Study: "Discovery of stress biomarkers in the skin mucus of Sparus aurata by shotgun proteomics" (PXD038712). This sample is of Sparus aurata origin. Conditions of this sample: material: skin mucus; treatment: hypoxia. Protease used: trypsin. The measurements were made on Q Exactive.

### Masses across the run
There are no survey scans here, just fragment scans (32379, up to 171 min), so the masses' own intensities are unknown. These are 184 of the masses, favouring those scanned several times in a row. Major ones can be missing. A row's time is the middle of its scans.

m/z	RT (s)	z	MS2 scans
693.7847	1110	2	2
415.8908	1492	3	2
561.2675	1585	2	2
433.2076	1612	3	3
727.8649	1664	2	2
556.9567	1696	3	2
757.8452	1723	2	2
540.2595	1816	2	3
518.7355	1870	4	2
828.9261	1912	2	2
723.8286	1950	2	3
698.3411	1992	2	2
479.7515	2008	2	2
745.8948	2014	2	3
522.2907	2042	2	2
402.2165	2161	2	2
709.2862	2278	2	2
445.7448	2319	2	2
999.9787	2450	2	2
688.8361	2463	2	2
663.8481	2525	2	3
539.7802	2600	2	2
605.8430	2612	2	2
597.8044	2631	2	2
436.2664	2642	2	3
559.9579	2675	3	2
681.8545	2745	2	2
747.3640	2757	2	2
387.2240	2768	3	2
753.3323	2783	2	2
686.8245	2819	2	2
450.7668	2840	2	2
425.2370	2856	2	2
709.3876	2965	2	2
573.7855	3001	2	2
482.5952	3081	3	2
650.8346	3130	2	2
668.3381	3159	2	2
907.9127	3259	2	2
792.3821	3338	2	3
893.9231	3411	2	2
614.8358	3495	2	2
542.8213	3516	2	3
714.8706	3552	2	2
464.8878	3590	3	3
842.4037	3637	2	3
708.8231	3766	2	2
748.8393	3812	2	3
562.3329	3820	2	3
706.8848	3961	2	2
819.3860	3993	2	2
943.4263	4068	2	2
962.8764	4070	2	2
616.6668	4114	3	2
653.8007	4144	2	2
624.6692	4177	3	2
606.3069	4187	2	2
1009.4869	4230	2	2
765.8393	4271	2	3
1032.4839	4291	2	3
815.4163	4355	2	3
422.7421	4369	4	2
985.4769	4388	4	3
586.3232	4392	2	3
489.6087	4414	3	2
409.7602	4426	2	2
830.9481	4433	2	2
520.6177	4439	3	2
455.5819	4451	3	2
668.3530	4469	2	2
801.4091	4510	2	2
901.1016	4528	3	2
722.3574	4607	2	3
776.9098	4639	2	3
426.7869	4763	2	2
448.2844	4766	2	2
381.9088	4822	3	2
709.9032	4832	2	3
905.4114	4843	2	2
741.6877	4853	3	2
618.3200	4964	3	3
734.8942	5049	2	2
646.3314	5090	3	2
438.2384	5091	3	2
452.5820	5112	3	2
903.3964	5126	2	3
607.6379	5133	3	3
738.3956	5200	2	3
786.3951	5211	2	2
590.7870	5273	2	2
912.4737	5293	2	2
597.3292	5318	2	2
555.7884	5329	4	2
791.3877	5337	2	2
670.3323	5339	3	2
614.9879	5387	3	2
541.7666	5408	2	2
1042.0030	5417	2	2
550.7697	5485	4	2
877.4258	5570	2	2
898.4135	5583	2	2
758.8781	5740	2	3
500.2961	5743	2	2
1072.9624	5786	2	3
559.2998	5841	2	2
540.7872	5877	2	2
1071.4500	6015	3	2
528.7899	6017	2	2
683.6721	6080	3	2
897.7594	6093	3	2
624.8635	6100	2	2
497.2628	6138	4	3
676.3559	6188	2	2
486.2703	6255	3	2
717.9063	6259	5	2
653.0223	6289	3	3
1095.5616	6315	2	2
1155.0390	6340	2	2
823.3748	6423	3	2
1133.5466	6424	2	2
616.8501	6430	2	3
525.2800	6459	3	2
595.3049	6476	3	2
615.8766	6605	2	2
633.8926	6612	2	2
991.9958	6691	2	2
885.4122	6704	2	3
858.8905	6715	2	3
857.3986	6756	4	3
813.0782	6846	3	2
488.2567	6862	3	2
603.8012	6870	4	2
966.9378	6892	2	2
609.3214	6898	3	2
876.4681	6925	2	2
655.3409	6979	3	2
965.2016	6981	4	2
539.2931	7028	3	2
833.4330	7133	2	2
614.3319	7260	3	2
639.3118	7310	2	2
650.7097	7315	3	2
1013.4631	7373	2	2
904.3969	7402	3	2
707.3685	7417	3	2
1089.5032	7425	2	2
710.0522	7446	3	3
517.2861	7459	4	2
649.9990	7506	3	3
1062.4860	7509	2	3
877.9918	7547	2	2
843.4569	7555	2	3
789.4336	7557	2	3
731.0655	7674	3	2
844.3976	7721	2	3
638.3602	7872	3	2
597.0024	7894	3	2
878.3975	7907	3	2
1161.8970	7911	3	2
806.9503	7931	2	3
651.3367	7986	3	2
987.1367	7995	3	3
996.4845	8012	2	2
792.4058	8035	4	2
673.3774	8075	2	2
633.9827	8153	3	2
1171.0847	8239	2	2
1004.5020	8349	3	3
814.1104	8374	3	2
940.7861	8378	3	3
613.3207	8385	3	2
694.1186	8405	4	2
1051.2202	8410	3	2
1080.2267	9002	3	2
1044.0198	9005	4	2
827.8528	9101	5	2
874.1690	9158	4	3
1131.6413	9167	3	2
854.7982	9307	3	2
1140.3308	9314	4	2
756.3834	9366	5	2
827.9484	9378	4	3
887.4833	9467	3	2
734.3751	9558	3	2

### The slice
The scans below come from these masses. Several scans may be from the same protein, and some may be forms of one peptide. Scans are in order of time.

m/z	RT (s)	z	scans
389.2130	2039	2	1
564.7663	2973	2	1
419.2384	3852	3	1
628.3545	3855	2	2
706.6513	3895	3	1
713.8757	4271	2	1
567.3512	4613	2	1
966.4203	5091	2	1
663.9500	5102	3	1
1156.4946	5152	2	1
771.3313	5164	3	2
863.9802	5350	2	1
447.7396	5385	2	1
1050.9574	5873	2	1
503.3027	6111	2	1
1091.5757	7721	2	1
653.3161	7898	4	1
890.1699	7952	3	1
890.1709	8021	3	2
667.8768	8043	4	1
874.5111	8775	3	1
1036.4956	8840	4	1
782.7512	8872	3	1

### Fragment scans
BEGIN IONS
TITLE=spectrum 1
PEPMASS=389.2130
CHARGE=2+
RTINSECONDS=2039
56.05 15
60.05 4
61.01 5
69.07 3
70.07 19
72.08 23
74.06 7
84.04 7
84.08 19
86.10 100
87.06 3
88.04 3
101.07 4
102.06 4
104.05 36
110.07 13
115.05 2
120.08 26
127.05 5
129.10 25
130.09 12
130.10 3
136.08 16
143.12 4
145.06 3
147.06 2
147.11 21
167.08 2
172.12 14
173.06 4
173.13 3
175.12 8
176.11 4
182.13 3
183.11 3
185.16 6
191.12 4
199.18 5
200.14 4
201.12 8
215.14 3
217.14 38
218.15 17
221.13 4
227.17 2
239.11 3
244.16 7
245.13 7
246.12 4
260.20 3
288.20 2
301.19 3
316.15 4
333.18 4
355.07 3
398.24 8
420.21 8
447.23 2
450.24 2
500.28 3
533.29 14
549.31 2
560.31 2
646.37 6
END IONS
Candidate: MLLSDAK
Probability: 0.99
Also possible: nothing close
Assignments:
- imm. S, 60.05
- imm. K-NH3, 84.08
- imm. L/I, 86.10
- imm. D, 88.04
- imm. M, 104.05
- y1-H2O, 129.10
- y1-NH3, 130.09
- y1, 147.11
- int(LL-CO), 199.18
- y2-H2O, 200.14
- y2-NH3, 201.12
- a2, 217.14
- y2, 218.15
- int(LL), 227.17
- b2, 245.13
- y3-NH3, 316.15
- y3, 333.18
- y4, 420.21
- y5, 533.29
- y6, 646.37

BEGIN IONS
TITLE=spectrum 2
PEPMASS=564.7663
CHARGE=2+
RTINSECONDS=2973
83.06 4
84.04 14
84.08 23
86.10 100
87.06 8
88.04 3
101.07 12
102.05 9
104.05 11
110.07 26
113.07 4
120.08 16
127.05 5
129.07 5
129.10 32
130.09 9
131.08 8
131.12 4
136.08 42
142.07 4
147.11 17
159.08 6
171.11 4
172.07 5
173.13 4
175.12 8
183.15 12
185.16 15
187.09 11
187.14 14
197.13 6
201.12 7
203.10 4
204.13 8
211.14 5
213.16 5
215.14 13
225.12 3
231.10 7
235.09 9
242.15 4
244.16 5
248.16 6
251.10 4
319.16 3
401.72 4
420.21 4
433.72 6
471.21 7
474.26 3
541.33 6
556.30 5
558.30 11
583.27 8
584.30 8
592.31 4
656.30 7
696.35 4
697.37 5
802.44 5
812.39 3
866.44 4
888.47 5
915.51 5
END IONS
Candidate: MMPIYQAM(+15.99)K
Probability: 0.90
Also possible: nothing close
Assignments:
- imm. Q-NH3, 84.04
- imm. K-NH3, 84.08
- imm. L/I, 86.10
- imm. Q, 101.07
- imm. M, 104.05
- y1-H2O, 129.10
- y1-NH3, 130.09
- imm. Y, 136.08
- y1, 147.11
- a2, 235.09
- y7-CH4SO++, 401.72
- y7++, 433.72
- y5-CH4SO, 592.31
- y5, 656.30
- y7-CH4SO, 802.44
- y7, 866.44

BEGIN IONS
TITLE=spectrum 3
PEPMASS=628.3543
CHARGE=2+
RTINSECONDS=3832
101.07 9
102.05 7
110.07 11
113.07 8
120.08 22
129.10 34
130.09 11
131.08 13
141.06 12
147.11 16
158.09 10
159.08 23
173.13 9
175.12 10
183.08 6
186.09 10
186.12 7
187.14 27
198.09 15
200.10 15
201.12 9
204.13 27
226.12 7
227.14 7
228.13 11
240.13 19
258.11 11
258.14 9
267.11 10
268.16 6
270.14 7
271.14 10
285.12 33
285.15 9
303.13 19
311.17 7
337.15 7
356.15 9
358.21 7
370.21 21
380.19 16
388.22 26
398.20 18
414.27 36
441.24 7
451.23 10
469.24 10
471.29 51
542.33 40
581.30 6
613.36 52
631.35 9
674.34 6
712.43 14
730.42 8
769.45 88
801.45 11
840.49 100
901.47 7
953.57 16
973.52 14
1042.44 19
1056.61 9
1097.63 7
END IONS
Candidate: GTGSIAGVAAGPLGK
Probability: 0.99
Also possible: nothing close
Assignments:
- y1-H2O, 129.10
- y1-NH3, 130.09
- a2, 131.08
- b2-H2O, 141.06
- y1, 147.11
- b2, 159.08
- int(SI-CO), 173.13
- y2-H2O, 186.12
- b3-H2O, 198.09
- int(AAG), 200.10
- int(SI), 201.12
- y2, 204.13
- int(AGP), 226.12
- int(AGV), 228.13
- int(GSI-H2O), 240.13
- int(GSI), 258.14
- int(GPL), 268.16
- b4-H2O, 285.12
- b4, 303.13
- b5-H2O, 398.20
- y4, 414.27
- b6-H2O, 469.24
- y5, 471.29
- y6, 542.33
- y7, 613.36
- y8, 712.43
- y9, 769.45
- y10, 840.49
- y11, 953.57
- y13, 1097.63

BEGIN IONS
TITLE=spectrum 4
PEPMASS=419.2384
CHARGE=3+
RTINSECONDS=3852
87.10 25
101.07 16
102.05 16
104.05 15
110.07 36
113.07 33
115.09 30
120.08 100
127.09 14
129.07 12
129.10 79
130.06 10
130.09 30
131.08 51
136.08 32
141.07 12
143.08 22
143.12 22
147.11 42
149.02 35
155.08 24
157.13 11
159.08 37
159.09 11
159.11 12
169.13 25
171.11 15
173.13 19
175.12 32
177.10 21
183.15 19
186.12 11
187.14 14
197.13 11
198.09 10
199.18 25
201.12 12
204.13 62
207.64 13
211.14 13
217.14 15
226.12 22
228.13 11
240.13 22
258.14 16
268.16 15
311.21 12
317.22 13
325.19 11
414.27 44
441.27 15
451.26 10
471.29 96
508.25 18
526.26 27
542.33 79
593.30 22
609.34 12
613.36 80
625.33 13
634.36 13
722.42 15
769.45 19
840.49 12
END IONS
The same neutral mass as scan 3, in a different charge state and at about the same time. Recurring here: that scan's y1, y2, y4, y5, y6, y7, y9 and y10.
Candidate: GTGSIAGVAAGPLGK
Probability: 0.99
Also possible: nothing close
Assignments:
- y1-H2O, 129.10
- y1-NH3, 130.09
- a2, 131.08
- b2-H2O, 141.07
- y1, 147.11
- b2, 159.08
- y3++, 159.11
- y2-H2O, 186.12
- b3-H2O, 198.09
- y2, 204.13
- y4++, 207.64
- int(AGP), 226.12
- int(AGV), 228.13
- int(GSI-H2O), 240.13
- int(GSI), 258.14
- int(GPL), 268.16
- y3, 317.22
- int(GPLG), 325.19
- y4, 414.27
- y5, 471.29
- b7-H2O, 526.26
- y6, 542.33
- y7, 613.36
- b8-H2O, 625.33
- y9, 769.45
- y10, 840.49

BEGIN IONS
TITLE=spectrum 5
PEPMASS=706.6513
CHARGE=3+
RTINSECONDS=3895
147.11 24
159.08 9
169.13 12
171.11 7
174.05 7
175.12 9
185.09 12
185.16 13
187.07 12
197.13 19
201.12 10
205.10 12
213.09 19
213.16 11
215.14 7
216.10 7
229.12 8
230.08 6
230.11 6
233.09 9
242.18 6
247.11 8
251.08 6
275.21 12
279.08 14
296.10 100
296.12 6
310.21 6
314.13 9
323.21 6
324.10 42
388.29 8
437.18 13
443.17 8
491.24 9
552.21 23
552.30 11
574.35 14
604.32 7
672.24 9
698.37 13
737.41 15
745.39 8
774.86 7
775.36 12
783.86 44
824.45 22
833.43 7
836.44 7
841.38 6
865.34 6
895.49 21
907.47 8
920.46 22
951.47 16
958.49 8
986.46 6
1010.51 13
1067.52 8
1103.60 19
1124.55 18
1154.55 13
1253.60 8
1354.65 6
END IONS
Candidate: C(+57.02)YLDPDTENDASYGELKK
Probability: 0.99
Also possible: nothing close
Assignments:
- y1, 147.11
- int(AS), 159.08
- int(DP-CO), 185.09
- int(DA), 187.07
- int(LD-CO), 201.12
- int(DP), 213.09
- int(LD), 229.12
- int(ND), 230.08
- int(LK), 242.18
- y2, 275.21
- a2, 296.10
- int(PDT-H2O), 296.12
- int(PDT), 314.13
- b2, 324.10
- y3, 388.29
- b3, 437.18
- int(PDTE), 443.17
- b4, 552.21
- y5, 574.35
- int(PDTEND), 672.24
- y6, 737.41
- y14-H2O++, 774.86
- y14-NH3++, 775.36
- y14++, 783.86
- y7, 824.45
- y15++, 841.38
- b7, 865.34
- y8, 895.49
- y9, 1010.51
- y10, 1124.55
- y11, 1253.60
- y12, 1354.65
Looks chimeric with: GAQSFSTQLGQMR, charge 2, m/z 705.84; its peaks: y1 175.12, y4 491.24, y5 604.32, y7 833.43, y8 920.46, y9 1067.52, y10 1154.55

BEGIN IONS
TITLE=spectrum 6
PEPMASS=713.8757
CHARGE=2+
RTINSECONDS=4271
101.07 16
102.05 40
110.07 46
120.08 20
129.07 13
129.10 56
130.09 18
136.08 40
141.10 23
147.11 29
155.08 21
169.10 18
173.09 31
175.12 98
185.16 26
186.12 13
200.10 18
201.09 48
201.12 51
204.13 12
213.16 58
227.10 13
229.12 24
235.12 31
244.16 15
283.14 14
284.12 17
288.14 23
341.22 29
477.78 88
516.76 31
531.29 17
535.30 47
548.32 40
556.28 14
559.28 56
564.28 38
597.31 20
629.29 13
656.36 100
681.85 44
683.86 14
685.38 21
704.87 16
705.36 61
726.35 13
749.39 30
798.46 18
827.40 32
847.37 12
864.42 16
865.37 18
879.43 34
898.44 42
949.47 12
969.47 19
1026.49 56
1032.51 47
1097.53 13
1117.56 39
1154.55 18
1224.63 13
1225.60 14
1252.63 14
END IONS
Candidate: DIEDRLHPYLR
Probability: 0.99
Also possible: nothing close
Assignments:
- imm. E, 102.05
- imm. H, 110.07
- imm. Y, 136.08
- y1, 175.12
- a2, 201.12
- b2, 229.12
- y7++, 477.78
- y4-NH3, 531.29
- y8++, 535.30
- y4, 548.32
- b5, 629.29
- y10++, 656.36
- y5, 685.38
- parent-H2O++, 704.87
- parent-NH3++, 705.36
- y6, 798.46
- b7, 879.43
- a10, 1224.63
- b10, 1252.63
Looks chimeric with: AEAGAGAATEFQFR, charge 2, m/z 713.34; its peaks: b2 201.09, y4 597.31, y5 726.35, y6 827.40, y7 898.44, y8 969.47, y9 1026.49, y10 1097.53, y11 1154.55, y12 1225.60

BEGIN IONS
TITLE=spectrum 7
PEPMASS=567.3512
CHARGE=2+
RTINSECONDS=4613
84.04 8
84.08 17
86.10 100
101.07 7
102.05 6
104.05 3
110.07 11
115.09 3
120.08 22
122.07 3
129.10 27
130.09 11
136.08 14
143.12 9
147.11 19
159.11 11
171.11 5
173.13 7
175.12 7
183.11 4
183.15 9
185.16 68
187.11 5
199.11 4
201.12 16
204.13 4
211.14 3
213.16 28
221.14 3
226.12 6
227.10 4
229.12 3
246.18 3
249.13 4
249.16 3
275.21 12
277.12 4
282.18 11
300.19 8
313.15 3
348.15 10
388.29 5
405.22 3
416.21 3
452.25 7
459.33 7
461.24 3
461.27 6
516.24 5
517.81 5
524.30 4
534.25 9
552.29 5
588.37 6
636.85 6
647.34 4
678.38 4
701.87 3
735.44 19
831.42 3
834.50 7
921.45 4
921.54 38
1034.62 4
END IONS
Candidate: VLSVFEAIKK
Probability: 0.99
Also possible: nothing close
Assignments:
- imm. E-H2O, 84.04
- imm. K-NH3, 84.08
- imm. L/I, 86.10
- imm. E, 102.05
- imm. F, 120.08
- y1-H2O, 129.10
- y1-NH3, 130.09
- y1, 147.11
- int(SV-CO), 159.11
- int(LS-CO), 173.13
- int(LS-H2O), 183.11
- a2, 185.16
- int(SV), 187.11
- int(LS), 201.12
- b2, 213.16
- y2, 275.21
- int(FE), 277.12
- b3-H2O, 282.18
- b3, 300.19
- int(FEA), 348.15
- y3, 388.29
- y4, 459.33
- int(FEAI), 461.24
- y8++, 461.27
- y9++, 517.81
- y5, 588.37
- y6, 735.44
- y7, 834.50
- y8, 921.54
- y9, 1034.62

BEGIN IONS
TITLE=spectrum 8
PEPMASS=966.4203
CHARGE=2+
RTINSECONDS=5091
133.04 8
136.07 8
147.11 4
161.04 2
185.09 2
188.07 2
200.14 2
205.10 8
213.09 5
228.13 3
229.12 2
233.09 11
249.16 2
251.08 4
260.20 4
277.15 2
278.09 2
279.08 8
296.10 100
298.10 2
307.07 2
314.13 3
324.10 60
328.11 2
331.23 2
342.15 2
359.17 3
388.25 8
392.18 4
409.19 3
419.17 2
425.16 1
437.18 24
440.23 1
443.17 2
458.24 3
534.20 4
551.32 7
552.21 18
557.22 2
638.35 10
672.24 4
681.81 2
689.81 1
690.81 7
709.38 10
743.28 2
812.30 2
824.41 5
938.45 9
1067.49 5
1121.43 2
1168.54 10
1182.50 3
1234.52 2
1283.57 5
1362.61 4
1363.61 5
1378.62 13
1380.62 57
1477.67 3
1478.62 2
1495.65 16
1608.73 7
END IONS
Candidate: C(+57.02)YLDPDTENDASYGALK
Probability: 0.99
Also possible: nothing close
Assignments:
- a1, 133.04
- imm. Y, 136.07
- y1, 147.11
- int(DP-CO), 185.09
- int(DP), 213.09
- int(LD), 229.12
- int(YL-CO), 249.16
- y2, 260.20
- int(YL), 277.15
- a2, 296.10
- int(PDT), 314.13
- b2, 324.10
- int(DPD), 328.11
- y3, 331.23
- y4, 388.25
- int(YLD), 392.18
- a3, 409.19
- b3-H2O, 419.17
- b3, 437.18
- int(PDTE), 443.17
- b4-H2O, 534.20
- y5, 551.32
- b4, 552.21
- int(PDTEN), 557.22
- y6, 638.35
- int(PDTEND), 672.24
- y13-H2O++, 681.81
- y13++, 690.81
- y7, 709.38
- y8, 824.41
- y9, 938.45
- y10, 1067.49
- y11, 1168.54
- y12, 1283.57
- y13-H2O, 1362.61
- y13-H2O isotope, 1363.61
- y13, 1380.62
- y14-NH3, 1478.62
- y14, 1495.65
- y15, 1608.73

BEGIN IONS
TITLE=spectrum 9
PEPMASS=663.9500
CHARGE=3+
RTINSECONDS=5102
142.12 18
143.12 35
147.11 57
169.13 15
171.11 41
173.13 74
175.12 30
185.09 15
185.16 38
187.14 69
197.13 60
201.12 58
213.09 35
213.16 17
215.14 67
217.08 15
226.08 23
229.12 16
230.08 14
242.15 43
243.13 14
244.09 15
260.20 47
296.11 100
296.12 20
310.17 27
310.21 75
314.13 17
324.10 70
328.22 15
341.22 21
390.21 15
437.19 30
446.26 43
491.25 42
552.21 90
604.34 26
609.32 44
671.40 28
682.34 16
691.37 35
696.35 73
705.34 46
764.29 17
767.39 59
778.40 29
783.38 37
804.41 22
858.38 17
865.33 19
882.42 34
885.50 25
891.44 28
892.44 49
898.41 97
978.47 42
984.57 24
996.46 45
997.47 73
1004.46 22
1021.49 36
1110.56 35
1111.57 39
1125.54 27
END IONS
Compared with scan 5, this peptide measures about 128.10 Da lighter. Shared peaks include that scan's b2, b3, b4, b7 and y1. Shifted by that mass: scan 5's y5 to 446.26 (y4 here), y6 to 609.32 (y5 here), y7 to 696.35 (y6 here), y8 to 767.39 (y7 here), y9 to 882.42 (y8 here).
Candidate: C(+57.02)YLDPDTENDASYGELK
Probability: 0.99
Also possible: nothing close
Assignments:
- y1, 147.11
- y2, 260.20
- a2, 296.11
- int(PDT-H2O), 296.12
- int(PDT), 314.13
- b2, 324.10
- b3, 437.19
- y4, 446.26
- b4, 552.21
- y5, 609.32
- y6, 696.35
- b6, 764.29
- y7, 767.39
- b7, 865.33
- y8, 882.42
- y9, 996.46
Looks chimeric with: VTDNADELIENSSLTSQR, charge 3, m/z 664.66; its peaks: y1 175.12, b2 201.12, y3 390.21, y4 491.25, y5 604.34, y6 691.37, y7 778.40, b8 858.38, y8 892.44, y9 1021.49

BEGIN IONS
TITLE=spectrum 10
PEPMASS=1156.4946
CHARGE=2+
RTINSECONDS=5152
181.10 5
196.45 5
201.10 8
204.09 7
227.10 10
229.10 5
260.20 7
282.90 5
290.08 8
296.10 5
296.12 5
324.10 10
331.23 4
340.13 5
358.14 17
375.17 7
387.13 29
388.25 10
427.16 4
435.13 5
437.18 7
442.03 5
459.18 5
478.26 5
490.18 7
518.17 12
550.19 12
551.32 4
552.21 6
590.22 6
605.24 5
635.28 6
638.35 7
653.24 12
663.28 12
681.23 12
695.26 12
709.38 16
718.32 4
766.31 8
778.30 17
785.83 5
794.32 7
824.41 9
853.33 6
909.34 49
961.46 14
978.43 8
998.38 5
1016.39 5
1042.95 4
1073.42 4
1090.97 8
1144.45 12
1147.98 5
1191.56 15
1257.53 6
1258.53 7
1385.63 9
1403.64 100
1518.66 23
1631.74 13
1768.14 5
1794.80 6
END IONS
Candidate: MPEC(+57.02)YLDPDTEHDASYGALK
Probability: 0.99
Also possible: nothing close
Assignments:
- a2, 201.10
- int(PE), 227.10
- b2, 229.10
- y2, 260.20
- int(EC(+57.02)), 290.08
- int(C(+57.02)Y-CO), 296.10
- int(C(+57.02)Y), 324.10
- y3, 331.23
- b3-H2O, 340.13
- b3, 358.14
- int(PEC(+57.02)), 387.13
- y4, 388.25
- int(C(+57.02)YL), 437.18
- a4, 490.18
- b4, 518.17
- int(PEC(+57.02)Y), 550.19
- y5, 551.32
- int(C(+57.02)YLD), 552.21
- y6, 638.35
- a5, 653.24
- int(PEC(+57.02)YL), 663.28
- b5, 681.23
- int(PDTEHD), 695.26
- y7, 709.38
- int(PEC(+57.02)YLD), 778.30
- b6, 794.32
- y8, 824.41
- b7, 909.34
- y9, 961.46
- y19++, 1090.97
- parent-NH3++, 1147.98
- y11, 1191.56
- y13-H2O, 1385.63
- y13, 1403.64
- y14, 1518.66
- y15, 1631.74
- y16, 1794.80

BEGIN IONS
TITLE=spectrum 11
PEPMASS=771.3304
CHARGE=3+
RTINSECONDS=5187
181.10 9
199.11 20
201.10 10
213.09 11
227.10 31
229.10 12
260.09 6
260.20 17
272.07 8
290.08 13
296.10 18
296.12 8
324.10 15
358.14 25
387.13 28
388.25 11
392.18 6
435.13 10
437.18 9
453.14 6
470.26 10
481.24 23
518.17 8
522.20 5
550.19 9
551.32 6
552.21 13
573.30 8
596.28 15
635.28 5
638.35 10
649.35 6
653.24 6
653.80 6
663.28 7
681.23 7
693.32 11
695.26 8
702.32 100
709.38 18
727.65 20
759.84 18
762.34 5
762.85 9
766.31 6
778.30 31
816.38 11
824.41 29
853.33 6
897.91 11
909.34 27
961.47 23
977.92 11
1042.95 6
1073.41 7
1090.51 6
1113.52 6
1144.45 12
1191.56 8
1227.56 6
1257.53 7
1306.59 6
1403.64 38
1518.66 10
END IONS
The same neutral mass as scan 10, in a different charge state. Recurring here: that scan's y5, y6, y7, y8, y9, y11, y13 and y14.
Candidate: MPEC(+57.02)YLDPDTEHDASYGALK
Probability: 0.99
Also possible: nothing close
Assignments:
- int(PE-CO), 199.11
- a2, 201.10
- int(DP), 213.09
- int(PE), 227.10
- b2, 229.10
- y2, 260.20
- int(EC(+57.02)-H2O), 272.07
- int(EC(+57.02)), 290.08
- int(C(+57.02)Y-CO), 296.10
- int(C(+57.02)Y), 324.10
- b3, 358.14
- int(PEC(+57.02)), 387.13
- y4, 388.25
- int(YLD), 392.18
- int(EC(+57.02)Y-H2O), 435.13
- int(C(+57.02)YL), 437.18
- int(EC(+57.02)Y), 453.14
- y9++, 481.24
- b4, 518.17
- int(PEC(+57.02)Y), 550.19
- y5, 551.32
- int(C(+57.02)YLD), 552.21
- y11++, 596.28
- y6, 638.35
- a5, 653.24
- y12++, 653.80
- int(PEC(+57.02)YL), 663.28
- b5, 681.23
- y13-H2O++, 693.32
- int(PDTEHD), 695.26
- y13++, 702.32
- y7, 709.38
- y19+++, 727.65
- y14++, 759.84
- int(PEC(+57.02)YLD), 778.30
- y15++, 816.38
- y8, 824.41
- y16++, 897.91
- b7, 909.34
- y9, 961.47
- y17++, 977.92
- y10, 1090.51
- y11, 1191.56
- y12, 1306.59
- y13, 1403.64
- y14, 1518.66

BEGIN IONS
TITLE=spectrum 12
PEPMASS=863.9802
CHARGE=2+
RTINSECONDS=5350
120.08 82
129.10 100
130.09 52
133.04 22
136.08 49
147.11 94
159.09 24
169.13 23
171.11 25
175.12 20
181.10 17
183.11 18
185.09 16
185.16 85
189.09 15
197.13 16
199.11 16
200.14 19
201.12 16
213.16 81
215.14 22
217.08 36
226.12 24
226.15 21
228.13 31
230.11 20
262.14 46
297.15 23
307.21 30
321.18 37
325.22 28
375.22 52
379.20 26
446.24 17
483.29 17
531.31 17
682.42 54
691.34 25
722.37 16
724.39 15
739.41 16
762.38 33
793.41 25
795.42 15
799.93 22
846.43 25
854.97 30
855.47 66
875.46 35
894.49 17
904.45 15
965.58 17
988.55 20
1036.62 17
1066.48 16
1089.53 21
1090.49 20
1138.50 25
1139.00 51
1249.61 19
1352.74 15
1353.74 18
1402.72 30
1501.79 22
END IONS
Candidate: KPVSAQQLLAC(+57.02)GVLDK
Probability: 0.99
Also possible: nothing close
Assignments:
- y1-H2O, 129.10
- y1-NH3, 130.09
- imm. C(cam), 133.04
- y1, 147.11
- b2, 226.15
- y2, 262.14
- b3-H2O, 307.21
- b3, 325.22
- y3, 375.22
- b5, 483.29
- y5, 531.31
- y6, 691.34
- b7-NH3, 722.37
- b7, 739.41
- y7, 762.38
- y15++, 799.93
- parent-H2O++, 854.97
- parent-NH3++, 855.47
- y8, 875.46
- b9, 965.58
- y9, 988.55
- b10, 1036.62
- b13, 1352.74
- b13 isotope, 1353.74
- y13, 1402.72
- y14, 1501.79

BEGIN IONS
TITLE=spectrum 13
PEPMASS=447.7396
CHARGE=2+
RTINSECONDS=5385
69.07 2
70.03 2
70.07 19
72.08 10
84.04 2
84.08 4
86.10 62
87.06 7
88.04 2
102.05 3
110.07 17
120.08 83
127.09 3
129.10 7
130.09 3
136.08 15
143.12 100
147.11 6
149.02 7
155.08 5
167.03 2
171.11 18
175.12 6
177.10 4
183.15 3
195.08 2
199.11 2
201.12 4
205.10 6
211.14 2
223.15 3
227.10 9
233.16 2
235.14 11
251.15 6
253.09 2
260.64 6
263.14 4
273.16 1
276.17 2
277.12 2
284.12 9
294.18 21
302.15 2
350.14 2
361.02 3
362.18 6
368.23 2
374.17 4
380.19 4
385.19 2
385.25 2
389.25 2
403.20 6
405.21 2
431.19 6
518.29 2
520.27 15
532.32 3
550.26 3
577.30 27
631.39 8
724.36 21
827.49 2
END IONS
Candidate: GLFGPEFK
Probability: 0.99
Also possible: nothing close
Assignments:
- imm. P, 70.07
- imm. E-H2O, 84.04
- imm. K-NH3, 84.08
- imm. L/I, 86.10
- imm. E, 102.05
- imm. F, 120.08
- int(GP-CO), 127.09
- y1-H2O, 129.10
- y1-NH3, 130.09
- a2, 143.12
- y1, 147.11
- int(GP), 155.08
- b2, 171.11
- int(FG-CO), 177.10
- int(PE-CO), 199.11
- int(FG), 205.10
- int(PE), 227.10
- y4++, 260.64
- y2-H2O, 276.17
- int(EF), 277.12
- int(GPE), 284.12
- y2, 294.18
- int(FGP), 302.15
- int(PEF), 374.17
- y3-H2O, 405.21
- int(FGPE), 431.19
- y4, 520.27
- y5, 577.30
- y6, 724.36
Looks chimeric with: HLEINPDHPIVETLR, charge 4, m/z 446.49; its peaks: y1 175.12, b2 251.15, b3 380.19, y3 389.25, y4 518.29, y7 827.49

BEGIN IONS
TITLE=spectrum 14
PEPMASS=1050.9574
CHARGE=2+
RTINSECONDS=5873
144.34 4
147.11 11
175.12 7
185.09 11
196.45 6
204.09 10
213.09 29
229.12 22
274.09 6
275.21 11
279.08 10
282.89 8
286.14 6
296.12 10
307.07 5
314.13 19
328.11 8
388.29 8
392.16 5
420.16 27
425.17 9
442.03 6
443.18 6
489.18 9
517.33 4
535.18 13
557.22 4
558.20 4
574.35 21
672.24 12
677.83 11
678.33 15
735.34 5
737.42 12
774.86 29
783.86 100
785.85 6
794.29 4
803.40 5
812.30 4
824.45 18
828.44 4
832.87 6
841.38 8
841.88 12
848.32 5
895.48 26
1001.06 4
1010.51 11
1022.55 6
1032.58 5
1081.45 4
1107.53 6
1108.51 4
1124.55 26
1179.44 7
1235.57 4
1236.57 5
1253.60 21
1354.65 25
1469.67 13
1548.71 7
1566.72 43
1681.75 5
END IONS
Compared with scan 5, this peptide measures about 17.03 Da lighter. Shared peaks include that scan's y7, y8, y9, y10, y11, y12, y14++ and y15++. Moved by the same mass: that scan's b2 to 307.07, b3 to 420.16, b4 to 535.18, b7 to 848.32.
Candidate: C(+39.99)YLDPDTENDASYGELKK
Probability: 0.75
Also possible: none of these, probability 0.25
Assignments:
- y1, 147.11
- int(DP-CO), 185.09
- int(DP), 213.09
- int(LD), 229.12
- y2, 275.21
- a2, 279.08
- int(PDT-H2O), 296.12
- b2, 307.07
- int(PDT), 314.13
- int(DPD), 328.11
- y3, 388.29
- a3, 392.16
- b3, 420.16
- int(PDTE), 443.18
- y4, 517.33
- b4, 535.18
- int(PDTEN), 557.22
- y5, 574.35
- int(PDTEND), 672.24
- y12++, 677.83
- y12++ isotope, 678.33
- y13++, 735.34
- y6, 737.42
- y14-H2O++, 774.86
- y14++, 783.86
- y7, 824.45
- y15-NH3++, 832.87
- y15++, 841.38
- y15++ isotope, 841.88
- b7, 848.32
- y8, 895.48
- y9, 1010.51
- y10-NH3, 1107.53
- y10, 1124.55
- y11-NH3, 1236.57
- y11, 1253.60
- y12, 1354.65
- y13, 1469.67
- y14-H2O, 1548.71
- y14, 1566.72
- y15, 1681.75

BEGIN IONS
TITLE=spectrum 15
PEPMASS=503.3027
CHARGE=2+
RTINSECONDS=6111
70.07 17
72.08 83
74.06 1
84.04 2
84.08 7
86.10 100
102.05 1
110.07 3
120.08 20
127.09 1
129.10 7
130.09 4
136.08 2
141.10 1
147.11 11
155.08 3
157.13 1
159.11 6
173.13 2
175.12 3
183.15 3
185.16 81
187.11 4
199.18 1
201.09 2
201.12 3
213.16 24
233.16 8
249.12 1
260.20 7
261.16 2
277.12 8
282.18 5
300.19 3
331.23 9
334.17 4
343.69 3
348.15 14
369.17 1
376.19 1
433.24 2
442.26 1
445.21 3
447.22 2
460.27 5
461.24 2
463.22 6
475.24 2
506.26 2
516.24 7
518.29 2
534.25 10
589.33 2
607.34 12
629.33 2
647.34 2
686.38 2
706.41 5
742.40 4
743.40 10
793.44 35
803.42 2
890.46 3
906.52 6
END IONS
Compared with scan 7, this peptide measures about 128.10 Da lighter. Recurring here: scan 7's b2, b3 and y1. Shifted by that mass: that scan's y3 to 260.20 (y2 here), y4 to 331.23 (y3 here), y5 to 460.27 (y4 here), y6 to 607.34 (y5 here), y7 to 706.41 (y6 here).
Candidate: VLSVFEAIK
Probability: 0.99
Also possible: nothing close
Assignments:
- imm. V, 72.08
- imm. E-H2O, 84.04
- imm. K-NH3, 84.08
- imm. L/I, 86.10
- imm. E, 102.05
- imm. F, 120.08
- y1-H2O, 129.10
- y1-NH3, 130.09
- y1, 147.11
- int(SV-CO), 159.11
- int(LS-CO), 173.13
- a2, 185.16
- int(SV), 187.11
- int(EA), 201.09
- int(LS), 201.12
- b2, 213.16
- int(FE-CO), 249.12
- y2, 260.20
- int(FE), 277.12
- b3-H2O, 282.18
- b3, 300.19
- y3, 331.23
- int(SVF), 334.17
- int(FEA), 348.15
- int(VFE), 376.19
- y4-H2O, 442.26
- int(VFEA), 447.22
- y4, 460.27
- int(FEAI), 461.24
- int(SVFE), 463.22
- y5-H2O, 589.33
- y5, 607.34
- y6, 706.41
- y7, 793.44
- y8, 906.52

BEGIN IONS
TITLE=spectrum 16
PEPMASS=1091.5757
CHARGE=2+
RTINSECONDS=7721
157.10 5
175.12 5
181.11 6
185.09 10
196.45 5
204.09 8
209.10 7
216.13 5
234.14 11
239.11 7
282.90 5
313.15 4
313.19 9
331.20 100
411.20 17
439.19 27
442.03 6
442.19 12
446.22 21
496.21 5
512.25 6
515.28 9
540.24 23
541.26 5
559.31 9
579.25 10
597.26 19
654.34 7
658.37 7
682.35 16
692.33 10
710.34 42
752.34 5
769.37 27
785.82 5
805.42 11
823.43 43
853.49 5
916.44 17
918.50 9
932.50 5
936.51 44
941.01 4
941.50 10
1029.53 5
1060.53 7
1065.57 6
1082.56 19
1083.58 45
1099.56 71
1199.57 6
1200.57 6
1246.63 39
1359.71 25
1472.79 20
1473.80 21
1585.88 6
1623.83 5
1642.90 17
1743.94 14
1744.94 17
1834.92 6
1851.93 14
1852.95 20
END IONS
Candidate: TEAHTGLLLFPTNEVLDPSK
Probability: 0.99
Also possible: nothing close
Assignments:
- int(PS-CO), 157.10
- int(AH-CO), 181.11
- int(PS), 185.09
- int(AH), 209.10
- y2-H2O, 216.13
- y2, 234.14
- int(HT), 239.11
- int(PTN), 313.15
- y3-H2O, 313.19
- y3, 331.20
- a4, 411.20
- b4, 439.19
- int(PTNE), 442.19
- y4, 446.22
- a5, 512.25
- b5, 540.24
- int(PTNEV), 541.26
- y5, 559.31
- b6-H2O, 579.25
- b6, 597.26
- int(PTNEVL), 654.34
- y6, 658.37
- a7, 682.35
- b7-H2O, 692.33
- b7, 710.34
- b8-H2O, 805.42
- b8, 823.43
- b9-H2O, 918.50
- b9, 936.51
- y17++, 941.01
- y17++ isotope, 941.50
- b10-H2O, 1065.57
- parent-H2O++, 1082.56
- b10, 1083.58
- y10, 1099.56
- y11, 1246.63
- y12, 1359.71
- y13, 1472.79
- y13 isotope, 1473.80
- y14, 1585.88
- b15, 1623.83
- y15, 1642.90
- y16, 1743.94
- y16 isotope, 1744.94
- b17-NH3, 1834.92
- b17, 1851.93
- b17 isotope, 1852.95

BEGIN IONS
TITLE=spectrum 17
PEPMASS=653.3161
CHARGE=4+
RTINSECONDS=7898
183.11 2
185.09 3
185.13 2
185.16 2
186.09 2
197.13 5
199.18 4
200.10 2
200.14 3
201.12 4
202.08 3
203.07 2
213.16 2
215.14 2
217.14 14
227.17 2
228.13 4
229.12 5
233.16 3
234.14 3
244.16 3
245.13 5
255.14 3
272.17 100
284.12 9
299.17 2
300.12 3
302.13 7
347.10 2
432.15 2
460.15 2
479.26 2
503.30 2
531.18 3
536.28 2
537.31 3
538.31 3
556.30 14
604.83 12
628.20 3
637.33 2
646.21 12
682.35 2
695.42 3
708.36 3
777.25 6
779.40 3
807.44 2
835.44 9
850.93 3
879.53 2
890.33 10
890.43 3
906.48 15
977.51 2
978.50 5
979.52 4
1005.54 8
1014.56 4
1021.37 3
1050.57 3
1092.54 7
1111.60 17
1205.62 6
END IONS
Candidate: IMPSDC(+57.02)ADMLLNAQAATGHIIDPR
Probability: 0.90
Also possible: nothing close
Assignments:
- a2, 217.14
- b2, 245.13
- y2-NH3, 255.14
- y2, 272.17
- int(LNA), 299.17
- int(PSD), 300.12
- int(DC(+57.02)A), 347.10
- int(PSDC(+57.02)), 460.15
- int(HIID), 479.26
- int(PSDC(+57.02)A), 531.18
- int(PSDC(+57.02)AD), 646.21
- y13++, 682.35
- y7, 807.44
- b8, 890.33
- b9, 1021.37
- y10, 1050.57

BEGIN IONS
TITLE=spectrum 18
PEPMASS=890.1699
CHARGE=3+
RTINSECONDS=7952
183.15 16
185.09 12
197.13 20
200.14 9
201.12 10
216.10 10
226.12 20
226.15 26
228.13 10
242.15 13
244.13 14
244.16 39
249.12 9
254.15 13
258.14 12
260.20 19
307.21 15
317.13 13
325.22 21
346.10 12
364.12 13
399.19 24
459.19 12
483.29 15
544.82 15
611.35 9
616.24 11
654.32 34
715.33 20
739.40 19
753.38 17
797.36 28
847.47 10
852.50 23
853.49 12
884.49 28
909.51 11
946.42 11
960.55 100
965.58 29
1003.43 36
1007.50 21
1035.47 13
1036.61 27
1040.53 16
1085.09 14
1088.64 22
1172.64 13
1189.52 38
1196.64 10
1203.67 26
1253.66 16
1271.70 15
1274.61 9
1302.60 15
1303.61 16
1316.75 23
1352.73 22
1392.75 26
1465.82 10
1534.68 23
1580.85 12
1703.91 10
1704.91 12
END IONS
Compared with scan 12, the neutral mass is about 941.54 Da heavier. Recurring here: scan 12's b2, b3, b5, b7, b9, b10 and b13. Shifted by that mass: that scan's y1 to 1088.64 (y9 here), y2 to 1203.67 (y10 here), y3 to 1316.75 (y11 here), y7 to 1703.91 (y15 here).
Candidate: KPVSAQQLLAC(+57.02)GVLDKPTFNQLIK
Probability: 0.99
Also possible: nothing close
Assignments:
- int(PV), 197.13
- b2, 226.15
- b5++, 242.15
- int(DK), 244.13
- int(TF), 249.12
- int(VSA), 258.14
- y2, 260.20
- b3-H2O, 307.21
- int(C(+57.02)GV), 317.13
- b3, 325.22
- b5, 483.29
- y9++, 544.82
- b6, 611.35
- b7, 739.40
- y23+++, 847.47
- b8, 852.50
- parent-NH3+++, 884.49
- y8, 960.55
- b9, 965.58
- b10, 1036.61
- y19-NH3++, 1085.09
- y9, 1088.64
- y21++, 1172.64
- b11, 1196.64
- y10, 1203.67
- b12, 1253.66
- y11, 1316.75
- b13, 1352.73
- b14, 1465.82
- b15, 1580.85
- y15, 1703.91
- y15 isotope, 1704.91

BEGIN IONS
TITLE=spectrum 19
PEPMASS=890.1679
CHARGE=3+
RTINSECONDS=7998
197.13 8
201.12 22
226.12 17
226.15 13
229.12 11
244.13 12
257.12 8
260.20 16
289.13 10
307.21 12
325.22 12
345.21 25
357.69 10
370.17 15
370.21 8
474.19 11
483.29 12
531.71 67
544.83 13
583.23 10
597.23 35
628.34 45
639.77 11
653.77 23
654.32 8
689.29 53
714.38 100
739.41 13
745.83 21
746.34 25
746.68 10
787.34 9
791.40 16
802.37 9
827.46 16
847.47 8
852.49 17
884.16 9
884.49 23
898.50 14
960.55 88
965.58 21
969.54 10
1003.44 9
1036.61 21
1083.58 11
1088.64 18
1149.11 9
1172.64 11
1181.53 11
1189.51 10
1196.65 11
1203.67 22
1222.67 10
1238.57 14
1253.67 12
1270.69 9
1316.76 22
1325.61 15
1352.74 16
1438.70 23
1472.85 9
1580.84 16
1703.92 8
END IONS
The same precursor as scan 18. The peaks in common include that scan's y8, y9, y9++, y10, y11, y15, y21++ and y23+++.
Candidate: KPVSAQQLLAC(+57.02)GVLDKPTFNQLIK
Probability: 0.99
Also possible: nothing close
Assignments:
- b2, 226.15
- y2, 260.20
- b3-H2O, 307.21
- b3, 325.22
- b7++, 370.21
- b5, 483.29
- y9++, 544.83
- b7, 739.41
- y23+++, 847.47
- b8, 852.49
- parent-H2O+++, 884.16
- parent-NH3+++, 884.49
- y8, 960.55
- b9, 965.58
- b10, 1036.61
- y9, 1088.64
- y21++, 1172.64
- b11, 1196.65
- y10, 1203.67
- b12, 1253.67
- y23++, 1270.69
- y11, 1316.76
- b13, 1352.74
- y13, 1472.85
- b15, 1580.84
- y15, 1703.92

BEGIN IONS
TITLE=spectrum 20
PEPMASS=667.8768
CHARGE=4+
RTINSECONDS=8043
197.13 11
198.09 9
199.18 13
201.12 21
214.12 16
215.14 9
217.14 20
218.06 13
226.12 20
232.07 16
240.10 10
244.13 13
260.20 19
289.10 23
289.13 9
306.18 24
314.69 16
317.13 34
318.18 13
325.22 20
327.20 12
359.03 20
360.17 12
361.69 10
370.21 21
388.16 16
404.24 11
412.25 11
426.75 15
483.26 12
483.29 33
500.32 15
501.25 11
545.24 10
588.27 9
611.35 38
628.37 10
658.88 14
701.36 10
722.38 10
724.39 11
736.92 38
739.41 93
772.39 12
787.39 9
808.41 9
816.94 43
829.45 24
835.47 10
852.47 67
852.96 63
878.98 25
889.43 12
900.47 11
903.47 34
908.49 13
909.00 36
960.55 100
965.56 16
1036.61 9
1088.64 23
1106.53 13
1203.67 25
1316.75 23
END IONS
The same neutral mass as scan 19, at another charge. Recurring here: scan 19's b7, b7++, b10, y2, y8, y9, y10 and y11.
Candidate: KPVSAQQLLAC(+57.02)GVLDKPTFNQLIK
Probability: 0.99
Also possible: nothing close
Assignments:
- int(PV), 197.13
- int(C(+57.02)G), 218.06
- int(AC(+57.02)), 232.07
- int(DK), 244.13
- y2, 260.20
- int(AC(+57.02)G), 289.10
- b6++, 306.18
- int(C(+57.02)GV), 317.13
- b3, 325.22
- int(KPT), 327.20
- b7-NH3++, 361.69
- b7++, 370.21
- int(AC(+57.02)GV), 388.16
- b4, 412.25
- b8++, 426.75
- int(PVSAQ), 483.26
- b5, 483.29
- int(PTFNQ), 588.27
- b6, 611.35
- y11++, 658.88
- int(PTFNQL), 701.36
- b7-NH3, 722.38
- y13++, 736.92
- b7, 739.41
- y14++, 816.94
- b8-NH3, 835.47
- y16++, 909.00
- y8, 960.55
- b10, 1036.61
- y9, 1088.64
- y10, 1203.67
- y11, 1316.75

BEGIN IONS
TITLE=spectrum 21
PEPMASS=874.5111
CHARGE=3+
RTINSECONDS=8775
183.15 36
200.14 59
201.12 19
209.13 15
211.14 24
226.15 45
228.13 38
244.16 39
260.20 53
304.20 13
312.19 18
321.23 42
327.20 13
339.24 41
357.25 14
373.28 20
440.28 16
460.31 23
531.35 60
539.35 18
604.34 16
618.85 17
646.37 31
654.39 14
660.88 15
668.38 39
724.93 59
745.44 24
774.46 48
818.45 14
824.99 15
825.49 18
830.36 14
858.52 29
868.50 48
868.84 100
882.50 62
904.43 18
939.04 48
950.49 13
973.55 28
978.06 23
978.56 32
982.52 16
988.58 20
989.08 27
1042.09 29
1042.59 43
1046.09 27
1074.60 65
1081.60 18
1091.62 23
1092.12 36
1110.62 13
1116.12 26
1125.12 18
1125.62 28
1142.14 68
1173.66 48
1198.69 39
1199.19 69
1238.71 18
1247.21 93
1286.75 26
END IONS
Candidate: KPITVQGLRDQVLVTDLVDASLLK
Probability: 0.99
Also possible: nothing close
Assignments:
- int(PI-CO), 183.15
- int(VQ-CO), 200.14
- int(TV), 201.12
- b2-NH3, 209.13
- int(PI), 211.14
- b2, 226.15
- int(VQ), 228.13
- y2, 260.20
- int(PIT), 312.19
- b3-H2O, 321.23
- b3, 339.24
- y3, 373.28
- b4, 440.28
- y4, 460.31
- y5, 531.35
- b5, 539.35
- b11++, 618.85
- y6, 646.37
- b12++, 668.38
- b13++, 724.93
- y7, 745.44
- b14++, 774.46
- b15++, 824.99
- b15++ isotope, 825.49
- y8, 858.52
- parent-H2O+++, 868.50
- parent-NH3+++, 868.84
- b16++, 882.50
- b17++, 939.04
- y9, 973.55
- y18++, 978.06
- y18++ isotope, 978.56
- b18++, 988.58
- b18++ isotope, 989.08
- y19++, 1042.09
- y19++ isotope, 1042.59
- b19++, 1046.09
- y10, 1074.60
- b20++, 1081.60
- y20++, 1091.62
- y20++ isotope, 1092.12
- b21-H2O++, 1116.12
- b21++, 1125.12
- b21++ isotope, 1125.62
- y21++, 1142.14
- y11, 1173.66
- y22++, 1198.69
- y22++ isotope, 1199.19
- y23++, 1247.21
- y12, 1286.75

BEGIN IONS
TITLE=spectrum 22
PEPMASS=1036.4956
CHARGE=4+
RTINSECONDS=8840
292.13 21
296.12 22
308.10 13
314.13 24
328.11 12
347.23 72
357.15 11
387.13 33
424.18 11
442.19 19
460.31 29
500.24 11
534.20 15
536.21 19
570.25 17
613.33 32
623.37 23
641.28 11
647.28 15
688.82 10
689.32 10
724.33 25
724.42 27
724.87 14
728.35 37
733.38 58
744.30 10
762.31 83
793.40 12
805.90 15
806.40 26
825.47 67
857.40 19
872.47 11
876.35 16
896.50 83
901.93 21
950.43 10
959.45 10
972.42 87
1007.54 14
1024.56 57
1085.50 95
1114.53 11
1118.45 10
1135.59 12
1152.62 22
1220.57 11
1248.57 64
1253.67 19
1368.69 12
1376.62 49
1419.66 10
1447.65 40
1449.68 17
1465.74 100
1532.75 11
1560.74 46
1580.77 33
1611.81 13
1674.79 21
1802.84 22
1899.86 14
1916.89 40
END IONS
Candidate: DRDLIDEDLYQALNQNPEC(+57.02)FLDPDTQQATTYISLK
Probability: 0.99
Also possible: nothing close
Assignments:
- int(YQ), 292.13
- int(PDT-H2O), 296.12
- int(C(+57.02)F), 308.10
- int(PDT), 314.13
- int(DPD), 328.11
- y3, 347.23
- int(NQN), 357.15
- int(PEC(+57.02)), 387.13
- int(PDTQ), 442.19
- y4, 460.31
- b4, 500.24
- int(PEC(+57.02)F), 534.20
- int(C(+57.02)FLD), 536.21
- int(PDTQQ), 570.25
- b5, 613.33
- y5, 623.37
- int(PDTQQA), 641.28
- int(PEC(+57.02)FL), 647.28
- b11++, 688.82
- b11++ isotope, 689.32
- b12++, 724.33
- y6, 724.42
- b6, 728.35
- y13++, 733.38
- int(PEC(+57.02)FLD), 762.31
- y7, 825.47
- b7, 857.40
- y8, 896.50
- b15++, 901.93
- b16-NH3++, 950.43
- b8, 972.42
- y9-NH3, 1007.54
- y9, 1024.56
- b9, 1085.50
- y10-NH3, 1135.59
- y10, 1152.62
- a10, 1220.57
- b10, 1248.57
- y11, 1253.67
- y12, 1368.69
- b11, 1376.62
- a12, 1419.66
- b12, 1447.65
- y13, 1465.74
- a13, 1532.75
- b13, 1560.74
- y14, 1580.77
- b14, 1674.79
- b15, 1802.84
- b16-NH3, 1899.86
- b16, 1916.89

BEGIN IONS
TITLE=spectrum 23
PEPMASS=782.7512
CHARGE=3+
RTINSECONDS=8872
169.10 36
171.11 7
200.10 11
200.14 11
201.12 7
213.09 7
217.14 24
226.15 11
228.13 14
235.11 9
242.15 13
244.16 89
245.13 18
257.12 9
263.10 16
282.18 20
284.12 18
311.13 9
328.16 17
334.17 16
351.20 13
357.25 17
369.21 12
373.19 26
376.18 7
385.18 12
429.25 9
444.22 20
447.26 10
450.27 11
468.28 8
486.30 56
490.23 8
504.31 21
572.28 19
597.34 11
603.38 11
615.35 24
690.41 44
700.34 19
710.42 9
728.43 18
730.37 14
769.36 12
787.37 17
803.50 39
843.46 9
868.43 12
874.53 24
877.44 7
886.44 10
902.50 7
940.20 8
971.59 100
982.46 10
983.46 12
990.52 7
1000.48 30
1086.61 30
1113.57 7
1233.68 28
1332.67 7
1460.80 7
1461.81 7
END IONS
Candidate: MLQAQQSVGGIFDPALSVFLPK
Probability: 0.90
Also possible: nothing close
Assignments:
- int(PA), 169.10
- int(GI), 171.11
- int(QA), 200.10
- int(LS), 201.12
- int(DP), 213.09
- a2, 217.14
- y2-H2O, 226.15
- int(GGI), 228.13
- int(FD-CO), 235.11
- int(LQ), 242.15
- y2, 244.16
- b2, 245.13
- int(QQ), 257.12
- int(FD), 263.10
- int(PAL), 282.18
- int(DPA), 284.12
- int(QAQ), 328.16
- int(SVF), 334.17
- y3, 357.25
- int(PALS), 369.21
- b3, 373.19
- int(IFD), 376.18
- b4, 444.22
- int(LSVF), 447.26
- int(PALSV), 468.28
- y9++, 486.30
- y4, 504.31
- b5, 572.28
- y5, 603.38
- int(PALSVF), 615.35
- y6, 690.41
- b6, 700.34
- b7-H2O, 769.36
- b7, 787.37
- y7, 803.50
- b8-H2O, 868.43
- y8, 874.53
- b8, 886.44
- y9, 971.59
- b10-H2O, 982.46
- b10-NH3, 983.46
- b10, 1000.48
- y10, 1086.61
- b11, 1113.57
- y11, 1233.68
- y14, 1460.80
- y14 isotope, 1461.81

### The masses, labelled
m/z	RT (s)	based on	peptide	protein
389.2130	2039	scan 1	MLLSDAK	Desmoplakin b (A0A671W225)
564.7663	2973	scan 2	MMPIYQAM(+15.99)K	Desmoplakin b (A0A671W225)
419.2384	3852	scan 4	GTGSIAGVAAGPLGK	Desmoplakin b (A0A671W225)
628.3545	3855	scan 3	GTGSIAGVAAGPLGK	Desmoplakin b (A0A671W225)
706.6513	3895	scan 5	C(+57.02)YLDPDTENDASYGELKK	Desmoplakin b (A0A671W225)
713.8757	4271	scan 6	DIEDRLHPYLR	Desmoplakin b (A0A671W225)
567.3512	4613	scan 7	VLSVFEAIKK	Desmoplakin b (A0A671W225)
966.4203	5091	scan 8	C(+57.02)YLDPDTENDASYGALK	Desmoplakin b (A0A671W225)
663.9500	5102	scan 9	C(+57.02)YLDPDTENDASYGELK	Desmoplakin b (A0A671W225)
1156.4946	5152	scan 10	MPEC(+57.02)YLDPDTEHDASYGALK	Desmoplakin b (A0A671W225)
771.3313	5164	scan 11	MPEC(+57.02)YLDPDTEHDASYGALK	Desmoplakin b (A0A671W225)
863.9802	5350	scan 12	KPVSAQQLLAC(+57.02)GVLDK	Desmoplakin b (A0A671W225)
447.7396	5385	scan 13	GLFGPEFK	Desmoplakin b (A0A671W225)
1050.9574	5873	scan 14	C(+39.99)YLDPDTENDASYGELKK (uncertain)	Desmoplakin b (A0A671W225), if the peptide is right
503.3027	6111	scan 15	VLSVFEAIK	Desmoplakin b (A0A671W225)
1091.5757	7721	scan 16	TEAHTGLLLFPTNEVLDPSK	Desmoplakin b (A0A671W225)
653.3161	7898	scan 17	IMPSDC(+57.02)ADMLLNAQAATGHIIDPR	Desmoplakin b (A0A671W225)
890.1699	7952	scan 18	KPVSAQQLLAC(+57.02)GVLDKPTFNQLIK	Desmoplakin b (A0A671W225)
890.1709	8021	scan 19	KPVSAQQLLAC(+57.02)GVLDKPTFNQLIK	Desmoplakin b (A0A671W225)
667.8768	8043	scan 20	KPVSAQQLLAC(+57.02)GVLDKPTFNQLIK	Desmoplakin b (A0A671W225)
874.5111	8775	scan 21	KPITVQGLRDQVLVTDLVDASLLK	Desmoplakin b (A0A671W225)
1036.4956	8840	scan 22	DRDLIDEDLYQALNQNPEC(+57.02)FLDPDTQQATTYISLK	Desmoplakin b (A0A671W225)
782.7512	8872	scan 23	MLQAQQSVGGIFDPALSVFLPK	Desmoplakin b (A0A671W225)

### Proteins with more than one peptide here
- Scans 1, 2, 3, 4, 5, 6, 7, 8, 9, 10, 11, 12, 13, 15, 16, 17, 18, 19, 20, 21, 22 and 23: 18 peptides of Desmoplakin b (LOC115591463, A0A671W225). These scans cover residues 2630-2646, 2719-2733, 3052-3061, 3116-3133, 3137-3156, 3220-3226, 3356-3375, 3650-3673, 3716-3739, 3801-3822, 3827-3861, 3880-3903, 3919-3929, 3945-3953 and 3993-4000 of its 4676 residues. Scan 14 may belong here too.